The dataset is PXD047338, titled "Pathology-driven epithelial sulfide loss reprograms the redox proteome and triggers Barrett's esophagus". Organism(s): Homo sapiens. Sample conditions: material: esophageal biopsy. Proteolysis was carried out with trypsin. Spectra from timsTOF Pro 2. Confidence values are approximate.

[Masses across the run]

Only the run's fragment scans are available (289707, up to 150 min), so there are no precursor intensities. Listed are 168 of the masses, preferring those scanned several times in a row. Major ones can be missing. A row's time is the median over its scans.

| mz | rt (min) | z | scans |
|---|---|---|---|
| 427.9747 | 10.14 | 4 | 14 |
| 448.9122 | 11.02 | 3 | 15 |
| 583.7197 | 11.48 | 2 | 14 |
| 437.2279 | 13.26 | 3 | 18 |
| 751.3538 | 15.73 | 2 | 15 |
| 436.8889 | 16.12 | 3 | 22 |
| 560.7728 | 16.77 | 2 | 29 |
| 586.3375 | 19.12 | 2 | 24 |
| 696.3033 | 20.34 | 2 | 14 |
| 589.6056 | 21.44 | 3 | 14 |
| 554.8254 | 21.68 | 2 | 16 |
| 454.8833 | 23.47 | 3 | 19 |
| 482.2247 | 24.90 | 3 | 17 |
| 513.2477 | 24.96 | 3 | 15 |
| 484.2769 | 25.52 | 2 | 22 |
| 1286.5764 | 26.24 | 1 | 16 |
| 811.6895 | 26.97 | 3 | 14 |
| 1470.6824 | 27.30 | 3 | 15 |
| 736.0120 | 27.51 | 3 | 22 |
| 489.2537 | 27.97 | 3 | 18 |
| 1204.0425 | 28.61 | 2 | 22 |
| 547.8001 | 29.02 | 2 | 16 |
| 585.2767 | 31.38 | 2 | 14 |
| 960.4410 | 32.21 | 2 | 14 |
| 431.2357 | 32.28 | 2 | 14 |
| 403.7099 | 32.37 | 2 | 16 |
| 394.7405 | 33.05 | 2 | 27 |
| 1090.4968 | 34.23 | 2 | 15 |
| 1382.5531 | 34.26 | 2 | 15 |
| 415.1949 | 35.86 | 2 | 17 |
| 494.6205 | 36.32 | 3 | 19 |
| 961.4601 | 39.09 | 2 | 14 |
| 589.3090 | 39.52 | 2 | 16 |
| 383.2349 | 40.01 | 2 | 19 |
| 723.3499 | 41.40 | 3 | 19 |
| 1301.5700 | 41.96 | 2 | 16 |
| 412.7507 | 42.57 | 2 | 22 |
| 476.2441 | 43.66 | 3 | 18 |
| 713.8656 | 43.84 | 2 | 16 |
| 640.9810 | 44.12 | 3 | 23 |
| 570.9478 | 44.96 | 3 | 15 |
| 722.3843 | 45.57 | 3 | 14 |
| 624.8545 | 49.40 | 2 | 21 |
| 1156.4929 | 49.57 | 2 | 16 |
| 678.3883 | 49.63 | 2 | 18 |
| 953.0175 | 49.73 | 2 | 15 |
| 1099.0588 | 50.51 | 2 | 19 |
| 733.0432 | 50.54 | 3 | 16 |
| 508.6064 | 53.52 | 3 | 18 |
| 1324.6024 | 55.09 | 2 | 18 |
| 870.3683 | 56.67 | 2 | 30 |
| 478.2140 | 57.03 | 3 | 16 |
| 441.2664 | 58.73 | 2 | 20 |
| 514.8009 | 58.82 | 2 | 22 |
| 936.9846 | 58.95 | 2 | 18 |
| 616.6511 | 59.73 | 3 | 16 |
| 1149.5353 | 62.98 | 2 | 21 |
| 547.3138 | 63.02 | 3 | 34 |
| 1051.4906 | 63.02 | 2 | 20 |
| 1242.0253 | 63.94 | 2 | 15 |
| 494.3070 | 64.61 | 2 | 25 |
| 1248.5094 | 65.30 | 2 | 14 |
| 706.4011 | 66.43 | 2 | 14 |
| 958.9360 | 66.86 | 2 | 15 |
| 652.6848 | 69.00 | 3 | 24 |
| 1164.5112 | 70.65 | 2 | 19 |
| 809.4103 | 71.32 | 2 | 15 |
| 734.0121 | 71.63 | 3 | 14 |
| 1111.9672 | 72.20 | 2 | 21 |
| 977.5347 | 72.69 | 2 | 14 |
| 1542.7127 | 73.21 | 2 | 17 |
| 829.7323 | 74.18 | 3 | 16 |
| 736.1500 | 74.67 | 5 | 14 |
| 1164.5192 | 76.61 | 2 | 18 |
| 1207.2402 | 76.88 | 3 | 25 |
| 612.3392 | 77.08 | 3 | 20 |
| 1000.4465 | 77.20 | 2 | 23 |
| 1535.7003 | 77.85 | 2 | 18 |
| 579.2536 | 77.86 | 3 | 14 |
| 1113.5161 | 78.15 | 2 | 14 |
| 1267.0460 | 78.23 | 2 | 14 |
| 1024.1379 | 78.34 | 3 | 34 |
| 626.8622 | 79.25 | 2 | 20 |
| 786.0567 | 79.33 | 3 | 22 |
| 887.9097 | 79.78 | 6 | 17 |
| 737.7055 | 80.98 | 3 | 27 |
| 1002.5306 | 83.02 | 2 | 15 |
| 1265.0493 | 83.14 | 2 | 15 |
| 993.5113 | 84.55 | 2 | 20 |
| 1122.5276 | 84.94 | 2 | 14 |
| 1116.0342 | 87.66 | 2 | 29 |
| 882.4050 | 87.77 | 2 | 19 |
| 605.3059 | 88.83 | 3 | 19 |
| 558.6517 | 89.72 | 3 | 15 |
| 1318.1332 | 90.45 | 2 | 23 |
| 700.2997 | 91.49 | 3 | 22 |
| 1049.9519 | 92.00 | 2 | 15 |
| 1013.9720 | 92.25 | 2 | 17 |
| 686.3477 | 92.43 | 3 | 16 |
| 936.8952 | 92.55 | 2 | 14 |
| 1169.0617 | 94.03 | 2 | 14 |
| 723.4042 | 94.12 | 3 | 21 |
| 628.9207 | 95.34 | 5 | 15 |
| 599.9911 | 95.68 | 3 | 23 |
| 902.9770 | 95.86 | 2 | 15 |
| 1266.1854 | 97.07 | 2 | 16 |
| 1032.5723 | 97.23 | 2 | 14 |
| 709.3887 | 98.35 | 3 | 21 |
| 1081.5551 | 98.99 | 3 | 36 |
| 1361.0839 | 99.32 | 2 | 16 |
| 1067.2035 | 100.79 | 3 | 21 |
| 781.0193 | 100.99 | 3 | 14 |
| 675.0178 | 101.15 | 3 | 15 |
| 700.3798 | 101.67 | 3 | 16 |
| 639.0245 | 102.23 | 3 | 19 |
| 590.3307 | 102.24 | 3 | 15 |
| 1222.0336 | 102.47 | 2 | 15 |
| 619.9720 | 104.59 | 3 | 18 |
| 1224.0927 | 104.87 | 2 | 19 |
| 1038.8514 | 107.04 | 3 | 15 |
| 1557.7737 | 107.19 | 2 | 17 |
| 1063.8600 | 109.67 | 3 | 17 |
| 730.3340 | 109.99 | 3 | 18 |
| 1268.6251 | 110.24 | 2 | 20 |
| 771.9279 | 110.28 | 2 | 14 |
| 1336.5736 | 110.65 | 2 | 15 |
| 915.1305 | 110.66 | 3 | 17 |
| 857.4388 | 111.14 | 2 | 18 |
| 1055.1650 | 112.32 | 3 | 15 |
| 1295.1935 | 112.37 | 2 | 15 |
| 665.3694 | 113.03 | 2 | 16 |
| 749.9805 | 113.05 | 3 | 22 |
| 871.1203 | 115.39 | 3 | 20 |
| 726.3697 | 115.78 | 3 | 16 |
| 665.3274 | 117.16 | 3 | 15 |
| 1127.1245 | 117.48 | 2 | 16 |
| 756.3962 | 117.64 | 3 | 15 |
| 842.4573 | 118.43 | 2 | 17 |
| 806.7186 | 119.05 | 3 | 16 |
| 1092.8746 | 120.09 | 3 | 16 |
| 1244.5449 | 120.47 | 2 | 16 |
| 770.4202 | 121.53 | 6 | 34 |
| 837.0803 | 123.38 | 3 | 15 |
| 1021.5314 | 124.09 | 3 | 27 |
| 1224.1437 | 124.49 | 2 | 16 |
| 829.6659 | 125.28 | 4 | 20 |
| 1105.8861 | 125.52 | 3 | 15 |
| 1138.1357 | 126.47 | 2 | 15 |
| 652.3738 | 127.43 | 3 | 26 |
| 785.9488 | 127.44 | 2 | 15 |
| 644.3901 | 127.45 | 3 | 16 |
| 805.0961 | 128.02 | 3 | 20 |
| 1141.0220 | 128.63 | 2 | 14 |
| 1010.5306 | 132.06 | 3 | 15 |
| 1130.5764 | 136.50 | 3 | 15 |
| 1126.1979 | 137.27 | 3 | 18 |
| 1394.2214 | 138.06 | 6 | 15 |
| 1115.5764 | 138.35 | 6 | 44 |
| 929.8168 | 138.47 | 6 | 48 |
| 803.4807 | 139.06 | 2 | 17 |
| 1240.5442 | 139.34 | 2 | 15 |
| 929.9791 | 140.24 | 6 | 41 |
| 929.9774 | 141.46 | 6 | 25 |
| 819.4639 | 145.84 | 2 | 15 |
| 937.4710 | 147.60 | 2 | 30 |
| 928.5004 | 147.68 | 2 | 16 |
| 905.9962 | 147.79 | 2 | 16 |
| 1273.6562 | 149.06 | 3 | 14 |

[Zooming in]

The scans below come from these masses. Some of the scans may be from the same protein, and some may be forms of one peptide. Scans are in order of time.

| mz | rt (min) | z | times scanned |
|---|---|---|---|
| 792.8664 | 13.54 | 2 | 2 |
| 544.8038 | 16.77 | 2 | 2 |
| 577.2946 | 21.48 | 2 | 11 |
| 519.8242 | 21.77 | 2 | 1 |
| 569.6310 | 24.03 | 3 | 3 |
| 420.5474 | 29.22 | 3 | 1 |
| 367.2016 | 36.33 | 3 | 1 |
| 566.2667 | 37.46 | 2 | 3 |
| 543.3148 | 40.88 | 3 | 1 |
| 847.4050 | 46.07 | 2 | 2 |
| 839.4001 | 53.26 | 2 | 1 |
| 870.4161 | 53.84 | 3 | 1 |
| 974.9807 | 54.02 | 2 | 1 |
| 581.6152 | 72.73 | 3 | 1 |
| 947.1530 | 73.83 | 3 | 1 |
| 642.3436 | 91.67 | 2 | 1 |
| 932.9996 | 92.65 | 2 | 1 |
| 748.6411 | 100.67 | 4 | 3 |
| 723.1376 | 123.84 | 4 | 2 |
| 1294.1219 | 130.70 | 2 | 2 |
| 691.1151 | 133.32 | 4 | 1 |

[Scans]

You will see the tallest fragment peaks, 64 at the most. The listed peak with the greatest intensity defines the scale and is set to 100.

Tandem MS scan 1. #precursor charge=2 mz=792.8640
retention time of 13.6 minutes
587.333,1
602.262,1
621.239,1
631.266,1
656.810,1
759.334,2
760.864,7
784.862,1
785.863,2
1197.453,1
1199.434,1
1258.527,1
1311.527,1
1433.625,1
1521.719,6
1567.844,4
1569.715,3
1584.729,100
Ranked matches:
1. M(+15.99)RAEDGENYDIKK - possible, 60%
Protein: Tubulin-specific chaperone A (TBCA, O75347), if the peptide is right
Fragment annotation: 1584.729 is prec, 1197.453 is b10

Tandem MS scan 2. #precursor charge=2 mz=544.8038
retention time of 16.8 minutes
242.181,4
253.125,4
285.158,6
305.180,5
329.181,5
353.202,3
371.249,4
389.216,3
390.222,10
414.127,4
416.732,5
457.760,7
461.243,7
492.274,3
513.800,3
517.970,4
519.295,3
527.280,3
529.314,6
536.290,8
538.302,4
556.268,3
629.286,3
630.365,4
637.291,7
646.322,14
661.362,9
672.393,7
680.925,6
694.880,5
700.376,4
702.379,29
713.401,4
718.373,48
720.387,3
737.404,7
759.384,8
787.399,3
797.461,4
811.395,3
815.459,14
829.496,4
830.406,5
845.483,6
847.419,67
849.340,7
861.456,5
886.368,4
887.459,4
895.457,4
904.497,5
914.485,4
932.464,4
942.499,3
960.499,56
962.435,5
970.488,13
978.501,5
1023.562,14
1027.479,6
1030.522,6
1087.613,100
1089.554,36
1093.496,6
Ranked matches:
1. KLEGSIAASGR - confident, 99%
Protein: SAM and SH3 domain-containing protein 1 (SASH1, O94885)
Fragment annotation: 847.419 is y9, 960.499 is y10, 718.373 is y8, 661.362 is y7, 536.290 is prec-NH3++, 461.243 is y5, 329.181 is int(GSIA), 914.485 is b10, 242.181 is b2, 700.376 is y8-H2O, 942.499 is y10-H2O

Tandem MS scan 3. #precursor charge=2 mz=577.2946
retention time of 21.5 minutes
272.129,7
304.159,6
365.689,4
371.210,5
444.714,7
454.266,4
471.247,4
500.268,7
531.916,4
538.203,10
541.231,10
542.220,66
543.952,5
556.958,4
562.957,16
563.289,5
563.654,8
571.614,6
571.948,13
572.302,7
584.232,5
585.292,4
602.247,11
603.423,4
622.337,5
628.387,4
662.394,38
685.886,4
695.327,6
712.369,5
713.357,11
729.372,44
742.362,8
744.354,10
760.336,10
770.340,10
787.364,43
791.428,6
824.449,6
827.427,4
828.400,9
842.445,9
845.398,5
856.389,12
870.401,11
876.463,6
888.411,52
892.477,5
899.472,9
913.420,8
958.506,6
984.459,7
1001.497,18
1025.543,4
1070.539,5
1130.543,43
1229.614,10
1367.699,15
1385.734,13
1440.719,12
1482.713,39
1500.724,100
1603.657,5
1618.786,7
Ranked matches:
1. SSSTEPPPPVR - probable, 90%
Protein: Cleavage and polyadenylation specificity factor subunit 7 (CPSF7, Q8N684)
Fragment annotation: 662.394 is y6, 791.428 is y7, 892.477 is y8

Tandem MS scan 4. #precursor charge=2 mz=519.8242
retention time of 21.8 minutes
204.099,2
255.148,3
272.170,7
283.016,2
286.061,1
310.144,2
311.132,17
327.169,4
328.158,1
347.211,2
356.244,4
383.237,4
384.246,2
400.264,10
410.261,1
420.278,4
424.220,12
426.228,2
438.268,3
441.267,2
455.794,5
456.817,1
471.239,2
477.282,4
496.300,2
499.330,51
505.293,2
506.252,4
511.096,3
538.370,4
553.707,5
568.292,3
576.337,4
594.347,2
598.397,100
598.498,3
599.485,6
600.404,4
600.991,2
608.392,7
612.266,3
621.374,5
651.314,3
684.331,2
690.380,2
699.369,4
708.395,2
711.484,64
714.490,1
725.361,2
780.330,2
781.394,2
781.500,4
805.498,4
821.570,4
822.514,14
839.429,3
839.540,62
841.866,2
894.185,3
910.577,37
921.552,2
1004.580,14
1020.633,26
Ranked matches:
1. QAQIVVKPR - confident, 99%
Protein: Coiled-coil domain-containing protein 43 (CCDC43, Q96MW1)
Fragment annotation: 598.397 is y5, 711.484 is y6, 839.540 is y7, 499.330 is y4, 910.577 is y8, 311.132 is b3-NH3, 822.514 is y7-NH3, 424.220 is b4-NH3, 400.264 is y3, 272.170 is y2, 621.374 is b6-H2O, 455.794 is y8++, 383.237 is y3-NH3, 420.278 is y7++, 356.244 is y6++, 255.148 is y2-NH3, 310.144 is b3-H2O, 384.246 is b7++, 328.158 is b3

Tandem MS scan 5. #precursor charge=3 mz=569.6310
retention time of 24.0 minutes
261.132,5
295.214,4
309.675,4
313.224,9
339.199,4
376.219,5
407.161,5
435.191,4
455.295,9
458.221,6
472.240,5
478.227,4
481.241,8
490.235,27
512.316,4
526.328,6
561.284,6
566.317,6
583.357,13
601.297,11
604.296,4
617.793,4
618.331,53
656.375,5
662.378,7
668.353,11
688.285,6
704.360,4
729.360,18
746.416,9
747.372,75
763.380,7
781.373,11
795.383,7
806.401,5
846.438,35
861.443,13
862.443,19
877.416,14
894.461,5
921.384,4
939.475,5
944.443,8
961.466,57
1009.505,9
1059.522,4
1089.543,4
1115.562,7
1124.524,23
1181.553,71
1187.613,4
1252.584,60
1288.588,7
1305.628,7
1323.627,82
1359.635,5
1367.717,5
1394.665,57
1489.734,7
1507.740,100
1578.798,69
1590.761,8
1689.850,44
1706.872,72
Ranked matches:
1. KALAAAGYDVEKNNSR - confident, 99%
Protein: Histone H1.2 (H1-2, P16403) (or a close relative)
Fragment annotation: 1507.740 is y14, 1323.627 is y12, 747.372 is y6, 1706.872 is prec, 1181.553 is y10, 1578.798 is y15, 1252.584 is y11, 961.466 is y8, 1394.665 is y13, 618.331 is y5, 846.438 is y7, 490.235 is y4, 1124.524 is y9, 729.360 is y6-H2O, 861.443 is b9, 583.357 is b7, 601.297 is y5-NH3, 781.373 is y15-NH3++, 746.416 is b8, 455.295 is b5, 313.224 is b3, 944.443 is y8-NH3, 481.241 is y8++, 1489.734 is y14-H2O, 1305.628 is y12-H2O, 526.328 is b6, 472.240 is b10-NH3++, 295.214 is b3-H2O, 617.793 is y11-H2O++, 1089.543 is b11

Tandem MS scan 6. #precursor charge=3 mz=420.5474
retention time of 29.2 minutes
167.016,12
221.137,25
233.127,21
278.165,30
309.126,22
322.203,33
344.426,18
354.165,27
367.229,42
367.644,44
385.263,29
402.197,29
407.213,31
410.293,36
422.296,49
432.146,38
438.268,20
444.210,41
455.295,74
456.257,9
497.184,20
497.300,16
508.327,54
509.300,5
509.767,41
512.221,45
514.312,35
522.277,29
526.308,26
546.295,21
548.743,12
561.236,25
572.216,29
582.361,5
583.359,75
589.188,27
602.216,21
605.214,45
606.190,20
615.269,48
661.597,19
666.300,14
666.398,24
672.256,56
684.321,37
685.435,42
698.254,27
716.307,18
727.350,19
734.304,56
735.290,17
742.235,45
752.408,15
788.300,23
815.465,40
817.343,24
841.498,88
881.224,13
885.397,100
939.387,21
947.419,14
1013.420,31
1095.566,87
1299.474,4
Ranked matches: unidentified

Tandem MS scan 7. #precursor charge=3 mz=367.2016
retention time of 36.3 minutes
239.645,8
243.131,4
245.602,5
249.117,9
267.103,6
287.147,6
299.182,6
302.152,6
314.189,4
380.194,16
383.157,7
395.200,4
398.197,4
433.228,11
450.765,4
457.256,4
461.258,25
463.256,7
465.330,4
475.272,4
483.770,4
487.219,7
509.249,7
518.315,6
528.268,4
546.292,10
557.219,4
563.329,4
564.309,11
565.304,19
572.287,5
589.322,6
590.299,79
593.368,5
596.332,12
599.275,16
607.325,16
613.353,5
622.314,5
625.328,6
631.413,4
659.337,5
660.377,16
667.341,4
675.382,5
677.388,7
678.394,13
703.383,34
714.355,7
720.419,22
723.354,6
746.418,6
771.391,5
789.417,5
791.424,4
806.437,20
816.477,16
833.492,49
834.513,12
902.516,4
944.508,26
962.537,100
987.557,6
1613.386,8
Ranked matches:
1. HELIEFRR - confident, 99%
Protein: Clathrin heavy chain 1 (CLTC, Q00610)
Fragment annotation: 962.537 is y7, 590.299 is y4-NH3, 833.492 is y6, 703.383 is y5-NH3, 944.508 is y7-H2O, 461.258 is y3-NH3, 720.419 is y5, 607.325 is y4, 816.477 is y6-NH3, 380.194 is b3, 239.645 is y3++, 463.256 is b7++, 267.103 is b2, 589.322 is y4-H2O, 622.314 is b5, 243.131 is int(EL), 475.272 is b4-H2O, 314.189 is y2-NH3

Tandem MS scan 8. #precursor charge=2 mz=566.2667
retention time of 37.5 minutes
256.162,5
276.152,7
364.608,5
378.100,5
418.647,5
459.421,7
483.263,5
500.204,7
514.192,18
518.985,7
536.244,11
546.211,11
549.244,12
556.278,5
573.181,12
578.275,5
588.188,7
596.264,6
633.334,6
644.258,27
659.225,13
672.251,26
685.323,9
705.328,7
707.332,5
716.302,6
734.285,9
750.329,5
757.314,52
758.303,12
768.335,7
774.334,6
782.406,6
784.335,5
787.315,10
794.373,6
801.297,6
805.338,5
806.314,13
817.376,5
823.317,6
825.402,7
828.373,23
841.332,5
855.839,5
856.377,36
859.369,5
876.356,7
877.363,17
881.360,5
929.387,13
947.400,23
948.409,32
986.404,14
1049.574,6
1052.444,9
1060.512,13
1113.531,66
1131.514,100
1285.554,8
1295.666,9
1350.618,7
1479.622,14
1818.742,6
Ranked matches:
1. ALAAAGYDVEK plus an aluminium ion in place of three protons (+23.958 Da), site not determined - probable, 90%
Protein: Histone H1.2 (H1-2, P16403) (or a close relative)
Fragment annotation: 1131.514 is prec, 757.314 is b8, 856.377 is b9, 828.373 is a9, 947.400 is y9, 929.387 is y9-H2O, 787.315 is y7-H2O, 734.285 is y6, 876.356 is y8, 276.152 is y2, 256.162 is b3, 805.338 is y7

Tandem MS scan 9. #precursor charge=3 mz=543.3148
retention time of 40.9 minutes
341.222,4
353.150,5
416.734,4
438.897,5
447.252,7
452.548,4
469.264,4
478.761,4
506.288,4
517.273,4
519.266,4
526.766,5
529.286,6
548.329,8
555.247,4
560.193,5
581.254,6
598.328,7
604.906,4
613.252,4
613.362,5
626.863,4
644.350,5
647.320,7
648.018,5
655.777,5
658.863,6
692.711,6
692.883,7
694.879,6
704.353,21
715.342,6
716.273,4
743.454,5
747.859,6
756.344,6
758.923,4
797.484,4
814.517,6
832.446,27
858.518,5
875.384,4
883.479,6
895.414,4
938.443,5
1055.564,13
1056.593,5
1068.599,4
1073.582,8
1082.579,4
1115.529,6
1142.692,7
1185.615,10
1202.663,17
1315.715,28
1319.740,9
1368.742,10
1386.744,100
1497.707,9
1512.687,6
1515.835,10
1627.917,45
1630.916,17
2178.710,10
Ranked matches:
1. LKAIEQLKEQAATGK - confident, 99%
Protein: Eukaryotic translation initiation factor 2A (EIF2A, Q9BY44)
Fragment annotation: 1386.744 is y13, 1627.917 is prec, 1315.715 is y12, 832.446 is y8, 704.353 is y7, 1055.564 is y10-H2O, 1185.615 is y11-NH3, 1368.742 is y13-H2O, 1073.582 is y10, 447.252 is y5, 626.863 is b11++

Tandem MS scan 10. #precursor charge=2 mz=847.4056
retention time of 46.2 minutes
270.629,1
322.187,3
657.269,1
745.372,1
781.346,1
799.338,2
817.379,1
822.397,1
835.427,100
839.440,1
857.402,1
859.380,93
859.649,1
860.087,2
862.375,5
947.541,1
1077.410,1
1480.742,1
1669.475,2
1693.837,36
Ranked matches: no peptide assigned

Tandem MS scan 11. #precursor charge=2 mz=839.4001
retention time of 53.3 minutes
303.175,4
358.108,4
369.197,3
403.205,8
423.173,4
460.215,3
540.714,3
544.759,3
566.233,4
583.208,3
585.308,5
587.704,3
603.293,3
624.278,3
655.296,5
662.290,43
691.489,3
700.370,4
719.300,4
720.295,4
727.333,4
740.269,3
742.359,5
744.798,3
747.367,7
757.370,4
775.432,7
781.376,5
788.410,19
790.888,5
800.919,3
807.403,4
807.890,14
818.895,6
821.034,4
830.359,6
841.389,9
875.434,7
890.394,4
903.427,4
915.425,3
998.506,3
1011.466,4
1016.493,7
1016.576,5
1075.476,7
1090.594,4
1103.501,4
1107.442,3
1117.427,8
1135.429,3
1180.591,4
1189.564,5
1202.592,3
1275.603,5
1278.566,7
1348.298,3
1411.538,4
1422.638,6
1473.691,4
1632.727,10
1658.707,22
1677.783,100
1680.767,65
Ranked matches:
1. AIAM(+15.99)SLGQDIPM(+15.99)DQR - confident, 99%
Protein: E3 ubiquitin-protein ligase HUWE1 (HUWE1, Q7Z6Z7)
Fragment annotation: 1677.783 is prec, 662.290 is y5, 788.410 is b8, 403.205 is b4, 1075.476 is y9, 1016.493 is b10, 875.434 is a9, 1422.638 is y12, 585.308 is b6-H2O, 1275.603 is y11, 757.370 is y6-H2O, 890.394 is y7, 303.175 is y2, 903.427 is b9, 807.403 is prec-CH4SO++, 998.506 is b10-H2O

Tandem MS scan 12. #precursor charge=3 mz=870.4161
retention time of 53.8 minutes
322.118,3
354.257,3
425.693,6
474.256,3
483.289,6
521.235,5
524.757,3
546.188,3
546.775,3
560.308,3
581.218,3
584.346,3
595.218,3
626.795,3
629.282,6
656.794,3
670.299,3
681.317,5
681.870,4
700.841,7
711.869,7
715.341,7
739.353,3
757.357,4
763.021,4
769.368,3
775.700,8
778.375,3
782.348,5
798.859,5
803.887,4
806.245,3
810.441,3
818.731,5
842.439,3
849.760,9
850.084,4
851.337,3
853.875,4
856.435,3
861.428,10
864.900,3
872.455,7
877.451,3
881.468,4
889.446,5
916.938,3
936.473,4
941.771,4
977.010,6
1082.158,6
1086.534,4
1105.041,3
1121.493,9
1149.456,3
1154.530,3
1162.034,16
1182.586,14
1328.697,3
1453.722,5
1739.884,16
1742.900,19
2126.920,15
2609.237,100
Ranked matches:
1. SAKPVGPEDM(+15.99)GATAVYELDTEKER - probable, 90%
Protein: E3 ubiquitin-protein ligase RNF113A (RNF113A, O15541)
Fragment annotation: 2609.237 is prec, 1162.034 is y21++, 2126.920 is y19, 1182.586 is y9, 872.455 is y7-H2O, 483.289 is b5, 629.282 is b13++, 1453.722 is y12, 864.900 is y15++, 916.938 is b18++

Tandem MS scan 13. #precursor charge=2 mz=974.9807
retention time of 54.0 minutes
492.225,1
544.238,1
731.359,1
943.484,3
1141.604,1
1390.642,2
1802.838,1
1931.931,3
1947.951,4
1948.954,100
Ranked matches:
1. VRGDVGM(+15.99)AGVAIDTVEDTK - possible, 60%
Protein: Methylmalonyl-CoA mutase, mitochondrial (MMUT, P22033), if the peptide is right
Fragment annotation: 1948.954 is prec, 1802.838 is b18, 731.359 is b7, 492.225 is y4

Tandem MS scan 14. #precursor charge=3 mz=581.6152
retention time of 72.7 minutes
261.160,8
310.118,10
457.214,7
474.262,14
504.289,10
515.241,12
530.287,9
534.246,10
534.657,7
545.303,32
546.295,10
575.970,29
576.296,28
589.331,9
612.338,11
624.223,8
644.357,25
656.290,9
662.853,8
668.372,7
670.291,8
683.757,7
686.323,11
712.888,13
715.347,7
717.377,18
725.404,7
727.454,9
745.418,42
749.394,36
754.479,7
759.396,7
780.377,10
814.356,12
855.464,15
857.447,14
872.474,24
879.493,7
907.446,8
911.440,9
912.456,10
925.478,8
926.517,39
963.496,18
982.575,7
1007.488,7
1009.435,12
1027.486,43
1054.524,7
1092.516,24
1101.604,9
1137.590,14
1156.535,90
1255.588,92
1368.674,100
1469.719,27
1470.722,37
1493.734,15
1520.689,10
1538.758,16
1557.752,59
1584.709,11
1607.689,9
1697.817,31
Ranked matches:
1. WSTLVEDYGM(+15.99)ELRK - confident, 99%
Protein: 26S proteasome non-ATPase regulatory subunit 12 (PSMD12, O00232)
Fragment annotation: 1368.674 is y11, 1255.588 is y10, 1156.535 is y9, 1027.486 is y8, 1470.722 is y12 13C, 749.394 is y6, 1469.719 is y12, 1538.758 is y13-H2O, 912.456 is y7

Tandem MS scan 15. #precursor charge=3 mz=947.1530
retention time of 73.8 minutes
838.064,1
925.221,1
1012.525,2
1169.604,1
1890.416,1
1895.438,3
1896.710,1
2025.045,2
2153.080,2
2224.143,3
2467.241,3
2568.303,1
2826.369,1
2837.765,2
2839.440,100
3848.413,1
Ranked matches:
1. SGKTELAEPIAIRPTSETVM(+15.99)YPAYAK - possible, 60%
Protein: Bifunctional glutamate/proline--tRNA ligase (EPRS1, P07814), if the peptide is right
Fragment annotation: 2839.440 is prec, 2224.143 is y20, 2153.080 is y19, 1012.525 is y18++

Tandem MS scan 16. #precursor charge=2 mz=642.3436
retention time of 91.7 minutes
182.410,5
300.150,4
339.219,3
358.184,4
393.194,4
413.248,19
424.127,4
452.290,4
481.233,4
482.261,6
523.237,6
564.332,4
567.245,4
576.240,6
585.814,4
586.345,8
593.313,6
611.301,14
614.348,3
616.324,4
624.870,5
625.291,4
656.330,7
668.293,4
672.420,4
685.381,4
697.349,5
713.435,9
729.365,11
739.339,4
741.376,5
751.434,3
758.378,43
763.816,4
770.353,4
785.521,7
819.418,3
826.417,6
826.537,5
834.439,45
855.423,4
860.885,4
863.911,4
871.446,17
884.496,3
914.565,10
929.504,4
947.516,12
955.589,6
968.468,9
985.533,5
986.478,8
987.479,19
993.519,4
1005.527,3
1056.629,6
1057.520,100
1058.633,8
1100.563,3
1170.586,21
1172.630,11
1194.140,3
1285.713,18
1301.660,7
Ranked matches:
1. IIADIFEYTAK - confident, 99%
Protein: Methylmalonyl-CoA mutase, mitochondrial (MMUT, P22033)
Fragment annotation: 1057.520 is y9, 758.378 is y6, 1170.586 is y10, 871.446 is y7, 611.301 is y5, 968.468 is y8-H2O, 986.478 is y8, 482.261 is y4, 585.814 is y10++

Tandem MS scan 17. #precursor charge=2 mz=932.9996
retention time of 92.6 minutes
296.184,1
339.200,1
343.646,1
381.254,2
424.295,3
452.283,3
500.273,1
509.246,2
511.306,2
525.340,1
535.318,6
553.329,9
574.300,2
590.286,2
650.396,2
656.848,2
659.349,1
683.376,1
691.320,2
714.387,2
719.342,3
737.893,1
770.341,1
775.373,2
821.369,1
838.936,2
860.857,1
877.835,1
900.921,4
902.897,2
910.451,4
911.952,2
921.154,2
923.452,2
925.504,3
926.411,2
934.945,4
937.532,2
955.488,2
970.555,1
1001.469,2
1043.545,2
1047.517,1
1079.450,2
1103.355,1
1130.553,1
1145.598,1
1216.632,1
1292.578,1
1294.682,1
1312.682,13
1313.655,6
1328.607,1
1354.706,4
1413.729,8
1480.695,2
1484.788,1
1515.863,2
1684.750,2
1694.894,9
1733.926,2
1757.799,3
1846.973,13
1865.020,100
Ranked matches:
1. IGPIATPDYIQNAPGLPK - probable, 90%
Protein: Acetyl-coenzyme A synthetase, cytoplasmic (ACSS2, Q9NR19)
Fragment annotation: 1312.682 is y12, 553.329 is b6, 1694.894 is y16, 1413.729 is y13, 535.318 is b6-H2O, 1354.706 is b13, 910.451 is b9-H2O, 452.283 is b5, 838.936 is y16-H2O++, 381.254 is b4, 1733.926 is y17-H2O, 650.396 is b7, 656.848 is y12++, 937.532 is y9, 525.340 is a6, 1294.682 is y12-H2O, 339.200 is int(GPIA), 1484.788 is y14

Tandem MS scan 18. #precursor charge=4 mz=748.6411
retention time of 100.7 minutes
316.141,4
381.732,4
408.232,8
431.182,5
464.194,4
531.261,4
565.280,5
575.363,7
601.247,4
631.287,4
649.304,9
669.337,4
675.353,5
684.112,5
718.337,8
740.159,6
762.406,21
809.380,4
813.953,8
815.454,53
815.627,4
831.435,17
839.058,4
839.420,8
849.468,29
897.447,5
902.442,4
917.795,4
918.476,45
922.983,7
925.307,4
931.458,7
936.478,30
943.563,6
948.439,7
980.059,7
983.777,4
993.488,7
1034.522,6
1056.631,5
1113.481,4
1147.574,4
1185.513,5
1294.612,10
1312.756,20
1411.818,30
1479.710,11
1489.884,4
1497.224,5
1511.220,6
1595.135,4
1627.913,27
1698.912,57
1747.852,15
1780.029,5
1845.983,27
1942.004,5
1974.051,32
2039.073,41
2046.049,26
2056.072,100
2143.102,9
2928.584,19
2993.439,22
Ranked matches:
1. VPHSLDLSSPNM(+15.99)ANTVNAALKPLETLSR - probable, 90%
Protein: E3 ubiquitin-protein ligase HUWE1 (HUWE1, Q7Z6Z7)
Fragment annotation: 2056.072 is y19, 815.454 is y7, 918.476 is b9-H2O, 2039.073 is y19-NH3, 1411.818 is y13, 936.478 is b9, 849.468 is y16++, 762.406 is b7, 1312.756 is y12, 831.435 is b8-H2O, 1479.710 is b14, 1294.612 is b12, 2143.102 is y20, 408.232 is y7++, 839.420 is b24+++, 813.953 is y15++, 922.983 is y17++, 943.563 is y8, 565.280 is b11-H2O++, 1942.004 is y18-NH3, 1056.631 is y9, 1147.574 is b11

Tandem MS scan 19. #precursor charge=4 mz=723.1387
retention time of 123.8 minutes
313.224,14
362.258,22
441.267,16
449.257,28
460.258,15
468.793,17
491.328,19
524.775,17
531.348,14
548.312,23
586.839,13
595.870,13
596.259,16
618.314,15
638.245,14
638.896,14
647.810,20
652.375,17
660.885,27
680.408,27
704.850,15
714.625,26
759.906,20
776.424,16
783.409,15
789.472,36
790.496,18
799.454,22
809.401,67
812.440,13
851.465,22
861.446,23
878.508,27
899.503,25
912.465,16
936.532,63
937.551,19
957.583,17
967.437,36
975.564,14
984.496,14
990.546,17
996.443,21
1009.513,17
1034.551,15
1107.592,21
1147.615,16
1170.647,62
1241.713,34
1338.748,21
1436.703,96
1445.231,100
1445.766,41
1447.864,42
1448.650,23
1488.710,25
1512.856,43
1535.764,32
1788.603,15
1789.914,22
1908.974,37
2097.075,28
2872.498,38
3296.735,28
Ranked matches:
1. KPDPNIKNNAASEGVLASFFNSLLSKK - probable, 90%
Protein: Cytoplasmic dynein 1 light intermediate chain 2 (DYNC1LI2, O43237)
Fragment annotation: 1436.703 is b14, 936.532 is y8, 1170.647 is y10, 789.472 is y7, 1241.713 is y11, 1535.764 is b15, 2097.075 is y20, 899.503 is y17++, 1789.914 is b18-NH3, 851.465 is b17-H2O++, 776.424 is b7-NH3, 460.258 is y8-NH3++

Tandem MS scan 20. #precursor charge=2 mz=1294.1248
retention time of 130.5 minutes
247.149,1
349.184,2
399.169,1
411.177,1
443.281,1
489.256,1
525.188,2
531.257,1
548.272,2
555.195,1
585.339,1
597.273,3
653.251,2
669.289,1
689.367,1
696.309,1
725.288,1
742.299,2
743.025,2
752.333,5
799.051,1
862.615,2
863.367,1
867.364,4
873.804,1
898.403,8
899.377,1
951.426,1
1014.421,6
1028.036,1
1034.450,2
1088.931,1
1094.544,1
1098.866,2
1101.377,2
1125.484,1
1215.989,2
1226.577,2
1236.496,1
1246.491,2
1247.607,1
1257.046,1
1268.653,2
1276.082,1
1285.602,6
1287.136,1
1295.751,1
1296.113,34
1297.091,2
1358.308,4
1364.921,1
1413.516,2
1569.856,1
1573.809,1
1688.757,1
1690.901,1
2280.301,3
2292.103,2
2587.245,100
Ranked matches:
1. GYYEQTGVGPLPVVLFN(+0.98)GM(+15.99)PFER - probable, 90%
Protein: UDP-glucose:glycoprotein glucosyltransferase 1 (UGGT1, Q9NYU2)
Fragment annotation: 2587.245 is prec, 898.403 is b8, 1014.421 is y8, 1285.602 is prec-NH3++, 752.333 is y6, 867.364 is y7, 742.299 is b6, 548.272 is y4, 1226.577 is y10, 1034.450 is b10-H2O, 725.288 is b6-NH3, 1573.809 is b15, 531.257 is y4-NH3

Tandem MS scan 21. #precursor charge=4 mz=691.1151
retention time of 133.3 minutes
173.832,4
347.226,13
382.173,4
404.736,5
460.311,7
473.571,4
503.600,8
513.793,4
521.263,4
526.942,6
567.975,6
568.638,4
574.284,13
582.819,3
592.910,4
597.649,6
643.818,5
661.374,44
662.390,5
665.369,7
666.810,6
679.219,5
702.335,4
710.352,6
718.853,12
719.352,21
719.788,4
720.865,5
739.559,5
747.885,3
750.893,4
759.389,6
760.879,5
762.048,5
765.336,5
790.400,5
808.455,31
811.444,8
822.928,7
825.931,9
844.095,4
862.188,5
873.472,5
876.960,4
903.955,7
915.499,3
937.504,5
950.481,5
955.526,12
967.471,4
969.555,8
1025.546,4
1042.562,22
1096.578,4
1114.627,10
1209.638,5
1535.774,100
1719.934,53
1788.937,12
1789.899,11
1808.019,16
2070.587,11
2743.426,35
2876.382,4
Against scan 19, this peptide measures about 128.09 Da lighter. The peaks in common include scan 19's b15. Moved by the same mass: scan 19's y8 to 808.455 (y7 here), y10 to 1042.562 (y9 here).
Ranked matches:
1. KPDPNIKNNAASEGVLASFFNSLLSK - probable, 90%
Protein: Cytoplasmic dynein 1 light intermediate chain 2 (DYNC1LI2, O43237)
Fragment annotation: 1535.774 is b15, 1719.934 is b17, 808.455 is y7, 1042.562 is y9, 719.352 is b14++ 13C, 347.226 is y3, 718.853 is b14++, 955.526 is y8, 1788.937 is b18-H2O, 1789.899 is b18-NH3, 903.955 is b18++, 665.369 is b6, 460.311 is y4, 759.389 is b15-H2O++, 710.352 is b14-NH3++, 1209.638 is y11-NH3, 404.736 is y7++, 937.504 is y8-H2O, 382.173 is int(SFF), 1096.578 is y10-NH3, 1025.546 is y9-NH3, 747.885 is y14-NH3++

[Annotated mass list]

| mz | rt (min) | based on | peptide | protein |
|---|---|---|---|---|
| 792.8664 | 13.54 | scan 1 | M(+15.99)RAEDGENYDIKK (uncertain) | TBCA, if the peptide is right |
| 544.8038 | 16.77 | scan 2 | KLEGSIAASGR | SASH1 |
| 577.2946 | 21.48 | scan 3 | SSSTEPPPPVR | CPSF7 |
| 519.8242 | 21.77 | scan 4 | QAQIVVKPR | CCDC43 |
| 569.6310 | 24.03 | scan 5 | KALAAAGYDVEKNNSR | H1-2 (or a close relative) |
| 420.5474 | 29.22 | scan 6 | no label | - |
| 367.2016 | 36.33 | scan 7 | HELIEFRR | CLTC |
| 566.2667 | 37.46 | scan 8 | ALAAAGYDVEK with an aluminium ion in place of three protons (+23.958 Da); the site is not settled | H1-2 (or a close relative) |
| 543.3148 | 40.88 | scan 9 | LKAIEQLKEQAATGK | EIF2A |
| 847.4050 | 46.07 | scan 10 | no label | - |
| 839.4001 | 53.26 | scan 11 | AIAM(+15.99)SLGQDIPM(+15.99)DQR | HUWE1 |
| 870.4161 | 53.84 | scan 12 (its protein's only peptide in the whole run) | SAKPVGPEDM(+15.99)GATAVYELDTEKER | RNF113A (rests on one peptide) |
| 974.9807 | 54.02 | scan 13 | VRGDVGM(+15.99)AGVAIDTVEDTK (uncertain) | MMUT, if the peptide is right |
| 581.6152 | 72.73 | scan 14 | WSTLVEDYGM(+15.99)ELRK | PSMD12 |
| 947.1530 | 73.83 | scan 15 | SGKTELAEPIAIRPTSETVM(+15.99)YPAYAK (uncertain) | EPRS1, if the peptide is right |
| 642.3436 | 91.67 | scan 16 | IIADIFEYTAK | MMUT |
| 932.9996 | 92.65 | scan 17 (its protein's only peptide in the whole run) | IGPIATPDYIQNAPGLPK | ACSS2 (rests on one peptide) |
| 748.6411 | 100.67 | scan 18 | VPHSLDLSSPNM(+15.99)ANTVNAALKPLETLSR | HUWE1 |
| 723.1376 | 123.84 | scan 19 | KPDPNIKNNAASEGVLASFFNSLLSKK | DYNC1LI2 |
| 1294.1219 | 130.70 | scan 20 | GYYEQTGVGPLPVVLFN(+0.98)GM(+15.99)PFER | UGGT1 |
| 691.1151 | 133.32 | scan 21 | KPDPNIKNNAASEGVLASFFNSLLSK | DYNC1LI2 |

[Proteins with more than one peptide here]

- Scans 5 and 8: 2 peptides of Histone H1.2 (H1-2, P16403). These scans cover residues 64-79 of its 213 residues. Each could also come from a close relative.
- Scans 11 and 18: 2 peptides of E3 ubiquitin-protein ligase HUWE1 (HUWE1, Q7Z6Z7). These scans cover residues 1378-1392 and 2228-2255 of its 4374 residues.
- Scans 19 and 21: 2 peptides of Cytoplasmic dynein 1 light intermediate chain 2 (DYNC1LI2, O43237). These scans cover residues 414-440 of its 492 residues.